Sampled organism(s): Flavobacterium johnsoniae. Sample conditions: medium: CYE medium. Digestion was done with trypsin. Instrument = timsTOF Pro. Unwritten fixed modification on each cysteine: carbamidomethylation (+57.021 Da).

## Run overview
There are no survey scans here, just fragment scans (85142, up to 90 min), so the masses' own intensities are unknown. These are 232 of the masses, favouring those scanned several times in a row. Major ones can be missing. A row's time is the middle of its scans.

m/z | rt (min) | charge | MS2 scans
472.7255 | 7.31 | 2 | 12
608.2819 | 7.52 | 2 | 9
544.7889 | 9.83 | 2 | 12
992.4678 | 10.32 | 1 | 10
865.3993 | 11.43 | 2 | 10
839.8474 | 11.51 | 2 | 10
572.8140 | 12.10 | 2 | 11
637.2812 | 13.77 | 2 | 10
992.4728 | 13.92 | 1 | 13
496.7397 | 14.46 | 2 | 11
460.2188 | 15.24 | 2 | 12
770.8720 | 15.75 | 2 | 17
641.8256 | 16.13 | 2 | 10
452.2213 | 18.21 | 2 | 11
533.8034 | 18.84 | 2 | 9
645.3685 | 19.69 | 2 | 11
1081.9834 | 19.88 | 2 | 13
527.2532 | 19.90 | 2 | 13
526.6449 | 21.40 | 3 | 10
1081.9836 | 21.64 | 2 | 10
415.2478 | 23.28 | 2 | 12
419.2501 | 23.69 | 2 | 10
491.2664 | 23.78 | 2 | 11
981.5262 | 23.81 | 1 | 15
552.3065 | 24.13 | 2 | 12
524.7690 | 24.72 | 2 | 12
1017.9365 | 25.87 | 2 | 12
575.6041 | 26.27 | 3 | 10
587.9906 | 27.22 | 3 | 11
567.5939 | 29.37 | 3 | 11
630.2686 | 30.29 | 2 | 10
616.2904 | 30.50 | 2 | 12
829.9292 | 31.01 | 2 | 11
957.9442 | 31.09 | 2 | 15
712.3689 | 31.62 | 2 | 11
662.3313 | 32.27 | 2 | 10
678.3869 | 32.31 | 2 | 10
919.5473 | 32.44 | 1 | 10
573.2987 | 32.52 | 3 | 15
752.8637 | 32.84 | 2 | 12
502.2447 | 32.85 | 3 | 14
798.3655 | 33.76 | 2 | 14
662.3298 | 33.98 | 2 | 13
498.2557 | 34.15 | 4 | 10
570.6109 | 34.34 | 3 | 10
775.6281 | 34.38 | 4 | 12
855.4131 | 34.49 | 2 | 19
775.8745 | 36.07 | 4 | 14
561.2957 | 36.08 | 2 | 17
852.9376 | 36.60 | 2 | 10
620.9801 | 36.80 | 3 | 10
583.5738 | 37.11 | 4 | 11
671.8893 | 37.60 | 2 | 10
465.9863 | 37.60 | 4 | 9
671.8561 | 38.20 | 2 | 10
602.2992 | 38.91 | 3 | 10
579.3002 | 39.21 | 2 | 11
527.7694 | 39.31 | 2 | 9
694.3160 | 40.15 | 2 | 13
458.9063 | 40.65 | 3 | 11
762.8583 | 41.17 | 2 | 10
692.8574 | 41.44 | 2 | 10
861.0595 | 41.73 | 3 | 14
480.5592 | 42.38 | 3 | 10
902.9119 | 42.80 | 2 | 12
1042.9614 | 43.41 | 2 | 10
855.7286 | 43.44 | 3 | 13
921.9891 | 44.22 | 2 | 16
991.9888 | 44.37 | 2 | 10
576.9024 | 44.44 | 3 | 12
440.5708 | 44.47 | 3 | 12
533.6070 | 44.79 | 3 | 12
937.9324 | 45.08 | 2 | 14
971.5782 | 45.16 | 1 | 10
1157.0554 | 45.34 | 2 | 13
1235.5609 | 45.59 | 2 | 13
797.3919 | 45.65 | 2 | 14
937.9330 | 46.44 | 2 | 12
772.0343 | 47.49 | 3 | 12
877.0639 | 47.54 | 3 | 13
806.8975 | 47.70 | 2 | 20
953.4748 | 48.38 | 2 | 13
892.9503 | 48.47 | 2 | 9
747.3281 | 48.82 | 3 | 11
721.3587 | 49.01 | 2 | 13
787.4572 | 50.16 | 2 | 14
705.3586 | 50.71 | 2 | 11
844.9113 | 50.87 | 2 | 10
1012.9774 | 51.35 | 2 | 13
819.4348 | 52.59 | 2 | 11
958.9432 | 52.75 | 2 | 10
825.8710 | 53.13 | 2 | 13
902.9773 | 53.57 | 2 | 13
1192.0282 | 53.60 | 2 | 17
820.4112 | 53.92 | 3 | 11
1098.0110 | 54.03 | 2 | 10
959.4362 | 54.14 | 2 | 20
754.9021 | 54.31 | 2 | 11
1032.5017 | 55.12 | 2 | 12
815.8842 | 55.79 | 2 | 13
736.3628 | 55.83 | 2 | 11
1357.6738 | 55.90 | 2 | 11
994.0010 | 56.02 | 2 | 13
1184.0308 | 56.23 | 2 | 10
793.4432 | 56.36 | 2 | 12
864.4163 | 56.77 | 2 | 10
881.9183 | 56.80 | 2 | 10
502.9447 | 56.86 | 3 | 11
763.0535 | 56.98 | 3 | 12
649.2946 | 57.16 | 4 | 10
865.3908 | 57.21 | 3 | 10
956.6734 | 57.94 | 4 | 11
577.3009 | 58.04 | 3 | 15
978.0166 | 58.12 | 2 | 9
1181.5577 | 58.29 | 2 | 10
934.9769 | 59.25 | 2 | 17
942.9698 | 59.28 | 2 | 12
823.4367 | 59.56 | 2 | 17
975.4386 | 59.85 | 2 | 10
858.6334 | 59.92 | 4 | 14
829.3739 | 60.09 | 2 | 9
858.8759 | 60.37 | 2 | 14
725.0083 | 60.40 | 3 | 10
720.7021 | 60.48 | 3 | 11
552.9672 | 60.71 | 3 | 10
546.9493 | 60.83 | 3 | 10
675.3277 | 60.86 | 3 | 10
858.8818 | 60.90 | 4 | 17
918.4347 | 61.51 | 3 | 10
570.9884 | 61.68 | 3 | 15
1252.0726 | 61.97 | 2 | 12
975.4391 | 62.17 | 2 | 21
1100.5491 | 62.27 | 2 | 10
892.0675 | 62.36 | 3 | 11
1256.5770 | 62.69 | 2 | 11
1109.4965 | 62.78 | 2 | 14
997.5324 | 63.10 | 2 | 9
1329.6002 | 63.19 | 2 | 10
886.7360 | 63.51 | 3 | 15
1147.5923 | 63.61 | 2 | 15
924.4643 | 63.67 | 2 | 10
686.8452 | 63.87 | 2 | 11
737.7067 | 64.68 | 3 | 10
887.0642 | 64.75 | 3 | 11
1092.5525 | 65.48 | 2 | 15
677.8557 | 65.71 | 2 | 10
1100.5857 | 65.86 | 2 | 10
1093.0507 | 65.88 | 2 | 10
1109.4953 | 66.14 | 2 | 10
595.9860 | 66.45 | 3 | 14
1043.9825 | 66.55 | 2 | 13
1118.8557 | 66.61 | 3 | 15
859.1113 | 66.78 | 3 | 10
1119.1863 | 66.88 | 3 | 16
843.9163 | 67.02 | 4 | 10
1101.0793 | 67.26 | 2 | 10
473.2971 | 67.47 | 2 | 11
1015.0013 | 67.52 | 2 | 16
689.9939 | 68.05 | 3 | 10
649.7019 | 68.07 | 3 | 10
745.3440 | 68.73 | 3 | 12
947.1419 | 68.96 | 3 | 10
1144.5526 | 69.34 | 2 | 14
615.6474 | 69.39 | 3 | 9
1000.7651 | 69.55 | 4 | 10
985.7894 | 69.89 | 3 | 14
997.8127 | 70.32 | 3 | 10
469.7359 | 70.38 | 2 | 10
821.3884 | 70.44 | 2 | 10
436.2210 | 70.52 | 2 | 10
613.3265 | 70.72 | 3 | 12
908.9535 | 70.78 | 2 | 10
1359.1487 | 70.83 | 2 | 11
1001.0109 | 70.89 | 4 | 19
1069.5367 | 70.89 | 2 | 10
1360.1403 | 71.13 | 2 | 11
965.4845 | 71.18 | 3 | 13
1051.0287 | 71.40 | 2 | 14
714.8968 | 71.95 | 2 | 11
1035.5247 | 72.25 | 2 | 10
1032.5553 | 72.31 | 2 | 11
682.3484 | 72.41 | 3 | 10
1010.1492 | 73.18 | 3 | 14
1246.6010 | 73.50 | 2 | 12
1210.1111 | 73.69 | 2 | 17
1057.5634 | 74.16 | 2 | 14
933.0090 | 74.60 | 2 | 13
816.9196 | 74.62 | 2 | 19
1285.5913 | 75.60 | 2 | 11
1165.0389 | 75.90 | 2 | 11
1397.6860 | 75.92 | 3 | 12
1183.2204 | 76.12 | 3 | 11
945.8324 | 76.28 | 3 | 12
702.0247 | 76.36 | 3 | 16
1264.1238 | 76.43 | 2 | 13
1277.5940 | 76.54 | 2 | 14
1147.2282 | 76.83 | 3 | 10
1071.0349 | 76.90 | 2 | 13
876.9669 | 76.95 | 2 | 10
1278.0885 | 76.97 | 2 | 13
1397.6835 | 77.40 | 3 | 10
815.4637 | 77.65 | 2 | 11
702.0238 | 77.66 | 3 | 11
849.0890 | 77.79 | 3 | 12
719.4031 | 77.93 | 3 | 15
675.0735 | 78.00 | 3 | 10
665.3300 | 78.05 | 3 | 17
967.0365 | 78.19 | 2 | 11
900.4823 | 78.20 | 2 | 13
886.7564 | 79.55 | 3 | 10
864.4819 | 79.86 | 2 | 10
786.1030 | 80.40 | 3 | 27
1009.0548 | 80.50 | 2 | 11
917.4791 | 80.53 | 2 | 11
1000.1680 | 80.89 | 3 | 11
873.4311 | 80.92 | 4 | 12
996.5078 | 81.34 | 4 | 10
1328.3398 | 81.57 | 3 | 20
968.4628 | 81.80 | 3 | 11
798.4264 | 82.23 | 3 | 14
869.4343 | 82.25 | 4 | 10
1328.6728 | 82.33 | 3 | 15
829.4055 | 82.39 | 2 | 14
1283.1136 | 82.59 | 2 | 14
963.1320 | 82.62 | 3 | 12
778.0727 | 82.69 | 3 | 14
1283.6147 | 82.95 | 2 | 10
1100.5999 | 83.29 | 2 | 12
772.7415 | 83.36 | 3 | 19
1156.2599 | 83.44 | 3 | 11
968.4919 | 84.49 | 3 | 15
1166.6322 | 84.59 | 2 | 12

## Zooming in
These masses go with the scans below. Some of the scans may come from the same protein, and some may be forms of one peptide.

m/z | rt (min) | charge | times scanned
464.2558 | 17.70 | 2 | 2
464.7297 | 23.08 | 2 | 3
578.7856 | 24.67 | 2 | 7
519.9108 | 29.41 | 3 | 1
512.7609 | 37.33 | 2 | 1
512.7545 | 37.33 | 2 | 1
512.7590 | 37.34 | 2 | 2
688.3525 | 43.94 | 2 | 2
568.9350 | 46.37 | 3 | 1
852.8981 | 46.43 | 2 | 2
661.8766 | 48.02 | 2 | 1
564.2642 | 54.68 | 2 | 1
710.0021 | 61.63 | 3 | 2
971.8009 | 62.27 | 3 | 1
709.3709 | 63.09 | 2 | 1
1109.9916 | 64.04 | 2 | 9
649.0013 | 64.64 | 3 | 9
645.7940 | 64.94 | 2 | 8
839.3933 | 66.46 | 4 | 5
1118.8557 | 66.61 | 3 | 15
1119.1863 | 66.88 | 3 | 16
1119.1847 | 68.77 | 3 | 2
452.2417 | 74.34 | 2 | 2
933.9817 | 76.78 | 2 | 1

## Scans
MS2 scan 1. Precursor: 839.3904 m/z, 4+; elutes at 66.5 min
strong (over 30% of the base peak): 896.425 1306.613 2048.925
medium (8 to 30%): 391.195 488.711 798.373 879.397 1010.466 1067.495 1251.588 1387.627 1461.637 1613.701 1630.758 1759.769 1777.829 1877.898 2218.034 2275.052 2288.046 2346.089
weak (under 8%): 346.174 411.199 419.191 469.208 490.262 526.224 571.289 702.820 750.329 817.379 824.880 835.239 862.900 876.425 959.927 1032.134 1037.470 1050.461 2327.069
Candidate peptides:
* LNYVNQNYKDYSQFVGDPAAGNPNNFYGGK (90%)
Source protein: Porin (Fjoh_1779, A5FJ03)
Ions assigned: 391.195 b3; 411.199 int(PAAGN); 419.191 int(FVGD); 490.262 b4; 571.289 y5; 702.820 y14-NH3²⁺; 862.900 y17²⁺; 879.397 y8-NH3; 896.425 y8; 1010.466 y9; 1050.461 y10-NH3; 1067.495 y10; 1306.613 y13; 1461.637 y15-NH3; 1613.701 b13-NH3; 1630.758 b13; 1777.829 b14; 2048.925 b17; 2288.046 b20; 2327.069 b21-H2O; 2346.089 y22

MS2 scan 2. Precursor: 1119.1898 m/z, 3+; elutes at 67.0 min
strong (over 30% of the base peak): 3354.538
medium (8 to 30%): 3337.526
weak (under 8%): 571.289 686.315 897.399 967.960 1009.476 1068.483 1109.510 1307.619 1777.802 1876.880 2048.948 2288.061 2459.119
Relative to scan 1, this peptide measures about 1.02 Da heavier. Recurring here: scan 1's b14, b17, b20 and y5. Shifted by that mass: scan 1's y13 to 1307.619.
Candidate peptides:
* LNYVNQNYKDYSQFVGDPAAGNPNN(+0.98)FYGGK (85%)
Source protein: Porin (Fjoh_1779, A5FJ03)
Ions assigned: 571.289 y5; 686.315 y6; 897.399 y8; 1009.476 b8; 1068.483 y10; 1307.619 y13; 1777.802 b14; 1876.880 b15; 2048.948 b17; 2288.061 b20; 2459.119 b22

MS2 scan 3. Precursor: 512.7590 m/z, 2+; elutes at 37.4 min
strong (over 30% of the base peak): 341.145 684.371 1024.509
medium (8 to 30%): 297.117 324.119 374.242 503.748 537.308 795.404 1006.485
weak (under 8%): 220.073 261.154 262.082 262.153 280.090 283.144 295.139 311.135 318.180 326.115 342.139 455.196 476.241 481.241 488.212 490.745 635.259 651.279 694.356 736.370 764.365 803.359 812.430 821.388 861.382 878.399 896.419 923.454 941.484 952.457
Candidate peptides:
* T(-18.01)EQFYLGGK (80%)
* TE(-18.01)QFYLGGK (10%)
The doubt is over which residue is modified.
Source protein: Porin (Fjoh_1779, A5FJ03)
Ions assigned (first sequence): 261.154 y3; 324.119 b3-NH3; 341.145 b3; 374.242 y4; 488.212 b4; 503.748 p-H2O²⁺; 537.308 y5; 651.279 b5; 684.371 y6; 736.370 a6; 764.365 b6; 795.404 y7-NH3; 803.359 b7-H2O; 812.430 y7; 821.388 b7; 861.382 b8-NH3; 878.399 b8; 923.454 y8-H2O; 941.484 y8; 1024.509 p

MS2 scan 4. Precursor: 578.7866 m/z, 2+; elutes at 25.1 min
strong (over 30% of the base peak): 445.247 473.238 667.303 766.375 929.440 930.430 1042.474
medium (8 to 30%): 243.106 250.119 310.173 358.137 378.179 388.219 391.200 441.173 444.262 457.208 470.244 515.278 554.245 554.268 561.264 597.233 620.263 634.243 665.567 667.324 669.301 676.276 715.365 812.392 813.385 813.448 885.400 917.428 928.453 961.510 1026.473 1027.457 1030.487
Candidate peptides:
* LNYVNQN(+0.98)YK (55%)
* LNYVN(+0.98)QNYK (25%)
* LNYVNQ(+0.98)NYK (20%)
The doubt is over which residue is modified.
Source protein: Porin (Fjoh_1779, A5FJ03)
Ions assigned (first sequence): 310.173 y2; 358.137 int(NQN(+0.98)); 391.200 b3; 457.208 int(VNQN(+0.98)); 473.238 b4-NH3; 667.303 y5; 766.375 y6; 929.440 y7; 1026.473 y8-NH3

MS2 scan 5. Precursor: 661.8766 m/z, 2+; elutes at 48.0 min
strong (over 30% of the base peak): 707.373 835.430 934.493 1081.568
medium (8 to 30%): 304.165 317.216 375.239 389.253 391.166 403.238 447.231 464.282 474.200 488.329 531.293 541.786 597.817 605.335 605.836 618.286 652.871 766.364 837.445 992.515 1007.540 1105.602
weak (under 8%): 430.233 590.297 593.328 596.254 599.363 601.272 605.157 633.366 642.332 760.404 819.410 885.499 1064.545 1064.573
Candidate peptides:
* LKFVQNEFVAK (99%)
Source protein: Large ribosomal subunit protein bL19 (rplS, A5FHV5)
Ions assigned: 317.216 y3; 375.239 int(KFV); 389.253 b3; 430.233 b7²⁺; 464.282 y4; 488.329 b4; 593.328 y5; 599.363 b5-NH3; 605.335 y10²⁺; 605.836 y10²⁺ 13C; 652.871 p-H2O²⁺; 707.373 y6; 835.430 y7; 934.493 y8; 1064.545 y9-NH3; 1081.568 y9; 1105.602 b9

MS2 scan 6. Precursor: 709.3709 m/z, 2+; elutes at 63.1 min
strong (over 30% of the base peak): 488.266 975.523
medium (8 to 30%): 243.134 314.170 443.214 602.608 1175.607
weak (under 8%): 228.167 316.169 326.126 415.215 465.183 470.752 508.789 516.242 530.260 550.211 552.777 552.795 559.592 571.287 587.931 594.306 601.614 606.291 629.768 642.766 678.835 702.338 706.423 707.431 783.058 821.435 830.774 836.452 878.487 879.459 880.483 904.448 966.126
Candidate peptides:
* IEAENVLATQMAK (90%)
Source protein: Uncharacterized AAA domain-containing protein ycf46 (Fjoh_1957, A5FIH7)
Ions assigned: 243.134 b2; 314.170 b3; 316.169 y6-H2O²⁺; 415.215 a4; 443.214 b4; 488.266 y9²⁺; 552.795 y10²⁺; 975.523 y9; 1175.607 y11

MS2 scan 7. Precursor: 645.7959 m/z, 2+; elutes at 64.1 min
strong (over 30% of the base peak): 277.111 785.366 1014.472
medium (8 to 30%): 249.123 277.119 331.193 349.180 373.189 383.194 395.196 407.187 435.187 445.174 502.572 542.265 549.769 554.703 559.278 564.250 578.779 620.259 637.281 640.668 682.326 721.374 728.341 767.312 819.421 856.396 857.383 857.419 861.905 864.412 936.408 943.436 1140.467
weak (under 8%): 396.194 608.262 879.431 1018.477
Candidate peptides:
* FEASAGWFM(+15.99)TK (99%)
Source protein: Porin (Fjoh_1779, A5FJ03)
Ions assigned: 249.123 a2; 277.119 b2; 395.196 y3; 435.187 b4; 542.265 y4; 637.281 p-NH3²⁺; 728.341 y5; 785.366 y6; 856.396 y7; 879.431 y8-CH4SO; 943.436 y8; 1014.472 y9

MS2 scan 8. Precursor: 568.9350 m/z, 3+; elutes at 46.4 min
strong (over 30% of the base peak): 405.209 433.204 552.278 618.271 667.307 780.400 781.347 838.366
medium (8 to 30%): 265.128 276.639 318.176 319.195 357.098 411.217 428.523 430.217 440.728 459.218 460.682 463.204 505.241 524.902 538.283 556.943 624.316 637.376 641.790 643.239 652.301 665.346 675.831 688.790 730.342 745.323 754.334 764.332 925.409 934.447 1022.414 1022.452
Candidate peptides:
* FKEFIDSGNDFSGNK (99%)
Source protein: TonB-dependent receptor (Fjoh_0423, A5FMW0)
Ions assigned: 276.639 b4²⁺; 318.176 y3; 405.209 b3; 463.204 y9²⁺; 552.278 b4; 641.790 b11-H2O²⁺; 667.307 y6; 764.332 y7-NH3; 780.400 b6; 781.347 y7; 838.366 y8; 925.409 y9; 1022.414 y10-H2O

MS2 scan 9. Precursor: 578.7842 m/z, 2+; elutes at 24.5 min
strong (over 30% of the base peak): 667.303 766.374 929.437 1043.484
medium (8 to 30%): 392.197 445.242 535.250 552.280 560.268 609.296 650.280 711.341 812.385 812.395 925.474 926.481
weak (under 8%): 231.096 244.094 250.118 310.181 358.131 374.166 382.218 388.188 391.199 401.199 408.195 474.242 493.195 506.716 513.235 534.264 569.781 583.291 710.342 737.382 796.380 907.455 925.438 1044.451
Candidate peptides:
* LNYVN(+0.98)QNYK (98%)
Source protein: Porin (Fjoh_1779, A5FJ03)
Ions assigned: 244.094 int(N(+0.98)Q); 310.181 y2; 374.166 b3-NH3; 391.199 b3; 535.250 y4-NH3; 552.280 y4; 569.781 p-H2O²⁺; 650.280 y5-NH3; 667.303 y5; 766.374 y6; 929.437 y7; 1043.484 y8

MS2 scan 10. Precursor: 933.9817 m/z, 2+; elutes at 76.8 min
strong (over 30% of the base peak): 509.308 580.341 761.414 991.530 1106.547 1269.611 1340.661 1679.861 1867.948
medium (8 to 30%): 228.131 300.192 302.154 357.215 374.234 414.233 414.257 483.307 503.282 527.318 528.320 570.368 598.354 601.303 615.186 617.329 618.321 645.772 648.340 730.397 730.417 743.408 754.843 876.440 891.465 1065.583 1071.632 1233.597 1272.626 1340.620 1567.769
Candidate peptides:
* SVLGGLAYDFNINENLK (99%)
Source protein: TonB-dependent receptor (Fjoh_0423, A5FMW0)
Ions assigned: 300.192 b3; 357.215 b4; 374.234 y3; 414.233 b5; 503.282 y4; 509.308 b6-H2O; 527.318 b6; 580.341 b7-H2O; 598.354 b7; 617.329 y5; 730.417 y6; 743.408 b8-H2O; 761.414 b8; 876.440 b9; 991.530 y8; 1106.547 y9; 1233.597 b12-NH3; 1269.611 y10; 1340.661 y11; 1567.769 y14

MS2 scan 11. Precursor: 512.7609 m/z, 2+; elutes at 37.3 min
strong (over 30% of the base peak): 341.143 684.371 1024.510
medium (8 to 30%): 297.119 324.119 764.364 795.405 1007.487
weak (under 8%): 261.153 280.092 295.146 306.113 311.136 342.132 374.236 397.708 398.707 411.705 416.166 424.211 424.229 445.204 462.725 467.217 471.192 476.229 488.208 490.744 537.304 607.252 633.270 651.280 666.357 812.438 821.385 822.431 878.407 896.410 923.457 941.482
Candidate peptides:
* T(-18.01)EQFYLGGK (85%)
* TE(-18.01)QFYLGGK (5%)
The doubt is over which residue is modified.
Source protein: Porin (Fjoh_1779, A5FJ03)
Ions assigned (first sequence): 261.153 y3; 324.119 b3-NH3; 341.143 b3; 374.236 y4; 462.725 y8-NH3²⁺; 471.192 b4-NH3; 488.208 b4; 537.304 y5; 633.270 b5-H2O; 651.280 b5; 684.371 y6; 764.364 b6; 795.405 y7-NH3; 812.438 y7; 821.385 b7; 878.407 b8; 923.457 y8-H2O; 941.482 y8; 1024.510 p

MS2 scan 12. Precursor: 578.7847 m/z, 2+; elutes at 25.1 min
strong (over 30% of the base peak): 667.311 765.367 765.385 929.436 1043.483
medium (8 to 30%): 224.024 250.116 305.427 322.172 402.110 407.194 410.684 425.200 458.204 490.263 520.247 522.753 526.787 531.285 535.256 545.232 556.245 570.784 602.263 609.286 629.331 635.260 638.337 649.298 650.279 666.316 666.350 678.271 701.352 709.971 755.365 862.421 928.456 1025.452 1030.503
Candidate peptides:
* LN(+0.98)YVNQNYK (70%)
* LNYVNQN(+0.98)YK (10%)
* LNYVN(+0.98)QNYK (5%)
The doubt is over which residue is modified.
Source protein: Porin (Fjoh_1779, A5FJ03)
Ions assigned (first sequence): 407.194 y3-NH3; 535.256 y4-NH3; 649.298 y5-NH3; 666.316 y5; 765.385 y6; 928.456 y7; 1043.483 y8

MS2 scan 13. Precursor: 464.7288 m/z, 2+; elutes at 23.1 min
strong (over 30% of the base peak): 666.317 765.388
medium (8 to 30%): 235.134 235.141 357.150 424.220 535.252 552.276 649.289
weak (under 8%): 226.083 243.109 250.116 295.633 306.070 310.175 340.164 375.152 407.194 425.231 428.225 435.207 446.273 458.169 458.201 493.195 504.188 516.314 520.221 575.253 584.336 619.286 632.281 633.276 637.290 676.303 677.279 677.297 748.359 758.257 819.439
Candidate peptides:
* YVNQNYK (99%)
Source protein: Porin (Fjoh_1779, A5FJ03)
Ions assigned: 235.141 a2; 243.109 int(NQ); 310.175 y2; 357.150 int(NQN); 407.194 y3-NH3; 424.220 y3; 535.252 y4-NH3; 552.276 y4; 619.286 b5; 649.289 y5-NH3; 666.317 y5; 748.359 y6-NH3; 765.388 y6

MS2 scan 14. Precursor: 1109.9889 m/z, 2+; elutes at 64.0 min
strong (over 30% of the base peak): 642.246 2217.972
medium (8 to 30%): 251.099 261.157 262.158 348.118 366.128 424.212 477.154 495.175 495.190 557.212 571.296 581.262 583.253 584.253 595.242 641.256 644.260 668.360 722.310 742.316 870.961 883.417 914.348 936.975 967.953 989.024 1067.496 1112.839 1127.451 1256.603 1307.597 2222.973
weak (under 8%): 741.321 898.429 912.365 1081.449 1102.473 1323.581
Against scan 1, the neutral mass is about 1135.57 Da lighter. The peaks in common include scan 1's y5 and y10. Shifted by that mass: that scan's b14 to 642.246 (b5 here).
Candidate peptides:
* DYSQ(+0.98)FVGDPAAGNPNNFYGGK (80%)
Source protein: Porin (Fjoh_1779, A5FJ03), if the peptide is right
Ions assigned: 251.099 a2; 261.157 y3; 348.118 b3-H2O; 366.128 b3; 424.212 y4; 477.154 b4-H2O; 495.175 b4; 571.296 y5; 642.246 b5; 741.321 b6; 1067.496 y10; 1081.449 b10; 1323.581 b13

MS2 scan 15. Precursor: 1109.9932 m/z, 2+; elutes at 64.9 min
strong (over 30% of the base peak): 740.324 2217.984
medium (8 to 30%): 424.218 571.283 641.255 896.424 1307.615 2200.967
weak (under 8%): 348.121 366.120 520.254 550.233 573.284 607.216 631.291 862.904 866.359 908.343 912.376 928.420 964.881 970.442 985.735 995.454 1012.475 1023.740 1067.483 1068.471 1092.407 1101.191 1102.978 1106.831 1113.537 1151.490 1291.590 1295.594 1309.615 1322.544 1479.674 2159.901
Candidate peptides:
* DYSQFVGDPAAGNPNNFYGGK selected as M+1 (65%)
* DYSQFVGDPAAGN(+0.98)PNNFYGGK (20%)
Source protein: Porin (Fjoh_1779, A5FJ03)
Ions assigned (first sequence): 348.121 b3-H2O; 424.218 y4; 571.283 y5; 641.255 b5; 740.324 b6; 862.904 y17²⁺; 896.424 y8; 912.376 b8; 970.442 y19²⁺; 1067.483 y10; 1151.490 b11; 1322.544 b13; 2217.984 p

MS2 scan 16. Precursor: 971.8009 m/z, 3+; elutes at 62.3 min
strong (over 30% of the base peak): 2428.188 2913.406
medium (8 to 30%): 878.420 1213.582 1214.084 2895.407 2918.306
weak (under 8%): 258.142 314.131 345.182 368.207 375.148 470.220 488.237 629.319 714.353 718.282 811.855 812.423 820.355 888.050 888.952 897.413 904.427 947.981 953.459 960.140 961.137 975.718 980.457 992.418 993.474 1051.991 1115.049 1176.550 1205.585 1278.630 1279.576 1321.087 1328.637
Candidate peptides: no reliable match

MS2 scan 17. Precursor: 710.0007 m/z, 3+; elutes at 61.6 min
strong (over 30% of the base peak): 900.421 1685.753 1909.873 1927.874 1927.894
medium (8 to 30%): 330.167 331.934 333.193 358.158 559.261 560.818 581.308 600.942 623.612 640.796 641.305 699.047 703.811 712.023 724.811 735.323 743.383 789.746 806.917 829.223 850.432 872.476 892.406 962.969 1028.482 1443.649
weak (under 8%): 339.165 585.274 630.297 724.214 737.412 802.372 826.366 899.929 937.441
Candidate peptides:
* SLELNQYYGHSQNNFWK (90%)
Source protein: G/U mismatch-specific uracil-DNA glycosylase (SAMN05444388_10777, A0A1M5QLF9)
Ions assigned: 330.167 b3; 333.193 y2; 559.261 y9²⁺; 640.796 y10²⁺; 899.929 y14²⁺; 1443.649 y11; 1685.753 y13; 1909.873 y15-H2O; 1927.874 y15

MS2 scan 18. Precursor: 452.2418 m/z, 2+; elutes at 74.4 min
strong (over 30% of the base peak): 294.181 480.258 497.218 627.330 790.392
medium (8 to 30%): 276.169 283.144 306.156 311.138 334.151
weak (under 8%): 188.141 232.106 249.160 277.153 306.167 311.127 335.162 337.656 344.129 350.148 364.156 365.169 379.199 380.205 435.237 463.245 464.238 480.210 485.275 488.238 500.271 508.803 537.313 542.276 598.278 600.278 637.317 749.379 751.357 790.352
Candidate peptides: not identified

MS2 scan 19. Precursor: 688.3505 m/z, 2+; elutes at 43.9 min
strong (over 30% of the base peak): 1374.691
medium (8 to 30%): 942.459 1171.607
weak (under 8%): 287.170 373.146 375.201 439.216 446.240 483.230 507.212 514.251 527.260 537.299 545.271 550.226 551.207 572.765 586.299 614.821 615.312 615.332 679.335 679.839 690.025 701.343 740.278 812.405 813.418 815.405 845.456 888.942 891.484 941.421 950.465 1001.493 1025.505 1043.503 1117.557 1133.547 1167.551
Candidate peptides:
* FGKTEQ(+0.98)FYLGGK (95%)
Source protein: Porin (Fjoh_1779, A5FJ03)
Ions assigned: 287.170 int(GKT); 507.212 int(TEQ(+0.98)F); 537.299 y5; 545.271 b5-H2O; 586.299 y10²⁺; 614.821 y11²⁺; 679.335 p-H2O²⁺; 679.839 p-NH3²⁺; 813.418 y7; 942.459 y8; 1025.505 y9-H2O; 1043.503 y9; 1171.607 y10

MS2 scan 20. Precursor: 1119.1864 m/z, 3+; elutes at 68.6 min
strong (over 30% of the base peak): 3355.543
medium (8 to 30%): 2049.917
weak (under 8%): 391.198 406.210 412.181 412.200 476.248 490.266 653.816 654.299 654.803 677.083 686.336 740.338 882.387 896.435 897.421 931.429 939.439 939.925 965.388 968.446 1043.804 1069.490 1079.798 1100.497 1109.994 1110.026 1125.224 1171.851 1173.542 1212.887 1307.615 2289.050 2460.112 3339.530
Candidate peptides:
* LNYVN(+0.98)QNYKDYSQFVGDPAAGNPNNFYGGK (15%)
* LNYVNQN(+0.98)YKDYSQFVGDPAAGNPNNFYGGK (15%)
* LNYVNQNYKDYSQ(+0.98)FVGDPAAGNPNNFYGGK (15%)
* LNYVNQ(+0.98)NYKDYSQFVGDPAAGNPNNFYGGK (10%)
The doubt is over which residue is modified.
Source protein: Porin (Fjoh_1779, A5FJ03), if the peptide is right
Ions assigned (first sequence): 391.198 b3; 406.210 y4-H2O; 490.266 b4; 653.816 y13²⁺; 896.435 y8; 939.439 b15²⁺; 1100.497 b19-H2O²⁺; 1173.542 b21²⁺; 2049.917 b17; 2289.050 b20; 2460.112 b22; 3355.543 p

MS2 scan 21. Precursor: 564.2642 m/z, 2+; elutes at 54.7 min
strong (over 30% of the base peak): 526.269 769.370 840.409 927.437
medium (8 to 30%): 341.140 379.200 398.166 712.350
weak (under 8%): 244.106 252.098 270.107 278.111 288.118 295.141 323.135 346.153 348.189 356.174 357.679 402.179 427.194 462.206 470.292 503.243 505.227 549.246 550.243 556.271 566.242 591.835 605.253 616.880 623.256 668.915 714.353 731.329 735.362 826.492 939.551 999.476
Candidate peptides:
* EASAGWFMTK (99%)
Source protein: Porin (Fjoh_1779, A5FJ03)
Ions assigned: 244.106 int(GW); 270.107 b3-H2O; 288.118 b3; 379.200 y3; 398.166 b5-H2O; 402.179 int(SAGW); 526.269 y4; 566.242 int(WFMT); 712.350 y5; 769.370 y6; 840.409 y7; 927.437 y8

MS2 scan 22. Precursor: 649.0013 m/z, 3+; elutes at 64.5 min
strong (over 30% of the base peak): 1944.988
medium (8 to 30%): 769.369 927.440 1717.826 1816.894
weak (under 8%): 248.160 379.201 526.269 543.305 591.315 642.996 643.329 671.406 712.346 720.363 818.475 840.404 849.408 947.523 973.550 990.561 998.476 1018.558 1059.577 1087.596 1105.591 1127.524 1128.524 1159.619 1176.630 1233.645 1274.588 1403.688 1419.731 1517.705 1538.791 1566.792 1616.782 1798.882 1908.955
Compared with scan 21, this peptide measures about 817.47 Da heavier. Shared peaks include scan 21's y3, y4, y5, y6, y7 and y8. Moved by the same mass: scan 21's b3 to 1105.591 (b10 here).
Candidate peptides:
* KVTVDKFEASAGWFMTK (99%)
Source protein: Porin (Fjoh_1779, A5FJ03)
Ions assigned: 248.160 y2; 379.201 y3; 526.269 y4; 543.305 b5; 642.996 p-H2O³⁺; 643.329 p-NH3³⁺; 671.406 b6; 712.346 y5; 769.369 y6; 818.475 b7; 840.404 y7; 927.440 y8; 947.523 b8; 990.561 a9; 998.476 y9; 1018.558 b9; 1105.591 b10; 1127.524 y10; 1128.524 y10 13C; 1176.630 b11; 1233.645 b12; 1274.588 y11; 1419.731 b13; 1517.705 y13; 1538.791 a14; 1566.792 b14; 1616.782 y14; 1717.826 y15; 1798.882 b16; 1816.894 y16; 1944.988 p

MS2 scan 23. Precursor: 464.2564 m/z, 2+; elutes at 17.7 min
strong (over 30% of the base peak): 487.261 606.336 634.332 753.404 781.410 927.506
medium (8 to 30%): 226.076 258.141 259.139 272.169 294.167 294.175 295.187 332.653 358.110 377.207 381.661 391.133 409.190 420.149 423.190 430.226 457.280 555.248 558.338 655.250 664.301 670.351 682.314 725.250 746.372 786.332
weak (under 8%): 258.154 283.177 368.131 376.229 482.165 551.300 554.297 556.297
Candidate peptides:
* TRTQFFK (80%)
Source protein: Large ribosomal subunit protein bL19 (rplS, A5FHV5), if the peptide is right
Ions assigned: 258.154 b2; 294.175 y2; 487.261 b4; 606.336 a5; 634.332 b5; 670.351 y5; 753.404 a6; 781.410 b6; 927.506 p

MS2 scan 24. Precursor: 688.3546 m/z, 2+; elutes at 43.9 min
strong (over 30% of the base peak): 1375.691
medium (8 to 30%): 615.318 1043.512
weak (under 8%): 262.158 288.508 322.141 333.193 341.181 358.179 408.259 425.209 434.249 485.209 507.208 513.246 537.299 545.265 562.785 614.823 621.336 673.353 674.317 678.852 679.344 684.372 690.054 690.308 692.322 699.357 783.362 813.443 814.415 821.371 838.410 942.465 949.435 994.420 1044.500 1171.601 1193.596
Same precursor as scan 19 and at about the same time. Recurring here: that scan's y5, y8, y9, y10 and y11²⁺.
Candidate peptides:
* FGKTEQ(+0.98)FYLGGK (90%)
Source protein: Porin (Fjoh_1779, A5FJ03)
Ions assigned: 333.193 b3; 507.208 int(TEQ(+0.98)F); 513.246 y9-H2O²⁺; 537.299 y5; 545.265 b5-H2O; 614.823 y11²⁺; 674.317 b6-H2O; 679.344 p-H2O²⁺; 684.372 y6; 692.322 b6; 821.371 b7-H2O; 942.465 y8; 1043.512 y9; 1171.601 y10; 1375.691 p

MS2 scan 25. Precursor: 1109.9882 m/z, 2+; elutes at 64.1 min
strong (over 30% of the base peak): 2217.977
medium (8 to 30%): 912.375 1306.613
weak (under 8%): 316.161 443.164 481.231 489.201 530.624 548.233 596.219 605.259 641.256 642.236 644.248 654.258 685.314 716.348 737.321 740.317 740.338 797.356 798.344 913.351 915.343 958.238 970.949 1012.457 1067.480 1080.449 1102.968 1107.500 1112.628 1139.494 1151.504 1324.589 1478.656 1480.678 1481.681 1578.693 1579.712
Candidate peptides:
* DYSQFVGDPAAGNPNNFYGGK selected as M+1 (70%)
Source protein: Porin (Fjoh_1779, A5FJ03), if the peptide is right
Ions assigned: 641.256 b5; 740.317 b6; 797.356 b7; 912.375 b8; 1067.480 y10; 1080.449 b10; 1151.504 b11; 1306.613 y13; 1478.656 y15; 2217.977 p

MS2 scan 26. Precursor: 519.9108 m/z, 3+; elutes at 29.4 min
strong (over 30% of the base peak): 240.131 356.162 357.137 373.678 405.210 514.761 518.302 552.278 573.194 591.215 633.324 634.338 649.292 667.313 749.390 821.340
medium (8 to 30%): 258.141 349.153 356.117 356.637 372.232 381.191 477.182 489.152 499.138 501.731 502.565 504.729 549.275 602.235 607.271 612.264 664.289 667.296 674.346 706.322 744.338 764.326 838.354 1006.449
Against scan 8, the neutral mass is about 147.07 Da lighter. Recurring here: scan 8's y6 and y8. Moved by the same mass: scan 8's b3 to 258.141 (b2 here), b4 to 405.210 (b3 here), b6 to 633.324 (b5 here).
Candidate peptides:
* KEFIDSGNDFSGNK (99%)
Source protein: TonB-dependent receptor (Fjoh_0423, A5FMW0)
Ions assigned: 240.131 b2-H2O; 258.141 b2; 405.210 b3; 518.302 b4; 552.278 y5; 612.264 b11-NH3²⁺; 633.324 b5; 649.292 b12²⁺; 667.296 y6; 706.322 b13²⁺; 764.326 y7-NH3; 821.340 y8-NH3; 838.354 y8; 1006.449 b9

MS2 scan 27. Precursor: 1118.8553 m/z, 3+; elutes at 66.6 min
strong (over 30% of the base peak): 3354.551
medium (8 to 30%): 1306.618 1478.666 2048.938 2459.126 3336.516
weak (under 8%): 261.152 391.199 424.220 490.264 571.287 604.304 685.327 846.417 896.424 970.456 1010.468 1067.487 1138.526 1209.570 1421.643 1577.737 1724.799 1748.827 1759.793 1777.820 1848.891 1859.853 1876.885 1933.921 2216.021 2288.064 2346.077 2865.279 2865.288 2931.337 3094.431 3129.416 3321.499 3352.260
The same neutral mass as scan 1, at another charge and at about the same time. Shared peaks include scan 1's b17, b20, y5, y8, y9, y10, y13 and y22.
Candidate peptides:
* LNYVNQNYKDYSQFVGDPAAGNPNNFYGGK (99%)
Source protein: Porin (Fjoh_1779, A5FJ03)
Ions assigned: 261.152 y3; 391.199 b3; 424.220 y4; 490.264 b4; 571.287 y5; 604.304 b5; 685.327 y6; 846.417 b7; 896.424 y8; 970.456 y19²⁺; 1010.468 y9; 1067.487 y10; 1138.526 y11; 1209.570 y12; 1306.618 y13; 1421.643 y14; 1478.666 y15; 1577.737 y16; 1724.799 y17; 1759.793 b14-H2O; 1777.820 b14; 1848.891 a15; 1859.853 b15-NH3; 1876.885 b15; 1933.921 b16; 2048.938 b17; 2288.064 b20; 2346.077 y22; 2459.126 b22; 2865.288 y26; 2931.337 b26; 3094.431 b27; 3354.551 p

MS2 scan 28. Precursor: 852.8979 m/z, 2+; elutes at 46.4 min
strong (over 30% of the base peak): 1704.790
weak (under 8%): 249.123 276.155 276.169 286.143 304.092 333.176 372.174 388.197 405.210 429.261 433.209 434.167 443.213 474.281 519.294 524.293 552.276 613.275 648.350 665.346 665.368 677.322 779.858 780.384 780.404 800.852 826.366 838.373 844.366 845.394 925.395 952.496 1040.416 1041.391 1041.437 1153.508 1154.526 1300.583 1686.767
Same neutral mass as scan 8, in a different charge state and at about the same time. Recurring here: scan 8's b3, b4, b6, y8 and y9.
Candidate peptides:
* FKEFIDSGNDFSGNK (99%)
Source protein: TonB-dependent receptor (Fjoh_0423, A5FMW0)
Ions assigned: 276.169 b2; 405.210 b3; 434.167 int(GNDF); 552.276 b4; 648.350 b5-NH3; 665.368 b5; 779.858 b14²⁺; 780.384 b6; 838.373 y8; 844.366 p-NH3²⁺; 925.395 y9; 1040.416 y10; 1153.508 b10; 1300.583 b11

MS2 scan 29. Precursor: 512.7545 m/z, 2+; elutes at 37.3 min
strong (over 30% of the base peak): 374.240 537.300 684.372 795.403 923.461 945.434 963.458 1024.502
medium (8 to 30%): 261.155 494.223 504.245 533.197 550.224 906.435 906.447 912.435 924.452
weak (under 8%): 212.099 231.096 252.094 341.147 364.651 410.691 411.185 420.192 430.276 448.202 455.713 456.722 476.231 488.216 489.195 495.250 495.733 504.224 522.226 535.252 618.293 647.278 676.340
The same precursor as scan 11 and at about the same time. A modification may sit on another residue here, which would move the fragments between the two sites. The peaks in common include scan 11's b3, b4, y3, y4, y5 and y6.
Candidate peptides:
* TE(-18.01)QFYLGGK (55%)
* T(-18.01)EQFYLGGK (30%)
The doubt is over which residue is modified.
Source protein: Porin (Fjoh_1779, A5FJ03)
Ions assigned (first sequence): 261.155 y3; 341.147 b3; 374.240 y4; 488.216 b4; 504.245 p-NH3²⁺; 537.300 y5; 684.372 y6; 795.403 y7-NH3; 906.435 y8-NH3; 923.461 y8

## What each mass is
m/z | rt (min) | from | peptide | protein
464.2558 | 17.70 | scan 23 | TRTQFFK (uncertain) | rplS, if the peptide is right
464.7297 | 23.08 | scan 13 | YVNQNYK | Porin (A5FJ03)
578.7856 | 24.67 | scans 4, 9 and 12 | LNYVN(+0.98)QNYK | Porin (A5FJ03)
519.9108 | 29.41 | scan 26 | KEFIDSGNDFSGNK | TonB-dependent receptor (A5FMW0)
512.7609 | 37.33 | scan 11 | T(-18.01)EQFYLGGK (site uncertain) | Porin (A5FJ03)
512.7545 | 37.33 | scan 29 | TE(-18.01)QFYLGGK (site uncertain) | Porin (A5FJ03)
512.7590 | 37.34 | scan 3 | T(-18.01)EQFYLGGK (site uncertain) | Porin (A5FJ03)
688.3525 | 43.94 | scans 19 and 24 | FGKTEQ(+0.98)FYLGGK | Porin (A5FJ03)
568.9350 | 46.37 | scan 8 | FKEFIDSGNDFSGNK | TonB-dependent receptor (A5FMW0)
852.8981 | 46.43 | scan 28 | FKEFIDSGNDFSGNK | TonB-dependent receptor (A5FMW0)
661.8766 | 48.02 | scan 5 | LKFVQNEFVAK | rplS
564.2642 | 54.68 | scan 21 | EASAGWFMTK | Porin (A5FJ03)
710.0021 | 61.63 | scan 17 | SLELNQYYGHSQNNFWK | G/U mismatch-specific uracil-DNA glycosylase (A0A1M5QLF9)
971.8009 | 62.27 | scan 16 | unknown | -
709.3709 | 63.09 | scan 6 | IEAENVLATQMAK | Uncharacterized AAA domain-containing protein ycf46 (A5FIH7)
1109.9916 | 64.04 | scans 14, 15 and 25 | DYSQ(+0.98)FVGDPAAGNPNNFYGGK (uncertain) | Porin (A5FJ03), if the peptide is right
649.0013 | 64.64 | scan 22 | KVTVDKFEASAGWFMTK | Porin (A5FJ03)
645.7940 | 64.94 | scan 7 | FEASAGWFM(+15.99)TK | Porin (A5FJ03)
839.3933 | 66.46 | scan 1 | LNYVNQNYKDYSQFVGDPAAGNPNNFYGGK | Porin (A5FJ03)
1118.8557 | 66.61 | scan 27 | LNYVNQNYKDYSQFVGDPAAGNPNNFYGGK | Porin (A5FJ03)
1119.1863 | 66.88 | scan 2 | LNYVNQNYKDYSQFVGDPAAGNPNN(+0.98)FYGGK | Porin (A5FJ03)
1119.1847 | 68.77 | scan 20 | LNYVN(+0.98)QNYKDYSQFVGDPAAGNPNNFYGGK (only a guess) | Porin (A5FJ03), if the peptide is right
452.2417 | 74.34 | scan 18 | unknown | -
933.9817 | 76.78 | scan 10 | SVLGGLAYDFNINENLK | TonB-dependent receptor (A5FMW0)

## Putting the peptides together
- Scans 1, 2, 3, 4, 7, 9, 11, 12, 13, 15, 19, 21, 22, 24, 27 and 29: 9 peptides of Porin (Fjoh_1779, A5FJ03). These scans cover residues 394-405, 420-436 and 442-471 of its 483 residues. Scans 14, 20 and 25 may belong here too.
- Scans 8, 10, 26 and 28: 3 peptides of TonB-dependent receptor (Fjoh_0423, A5FMW0). These scans cover residues 282-298 and 566-580 of its 696 residues.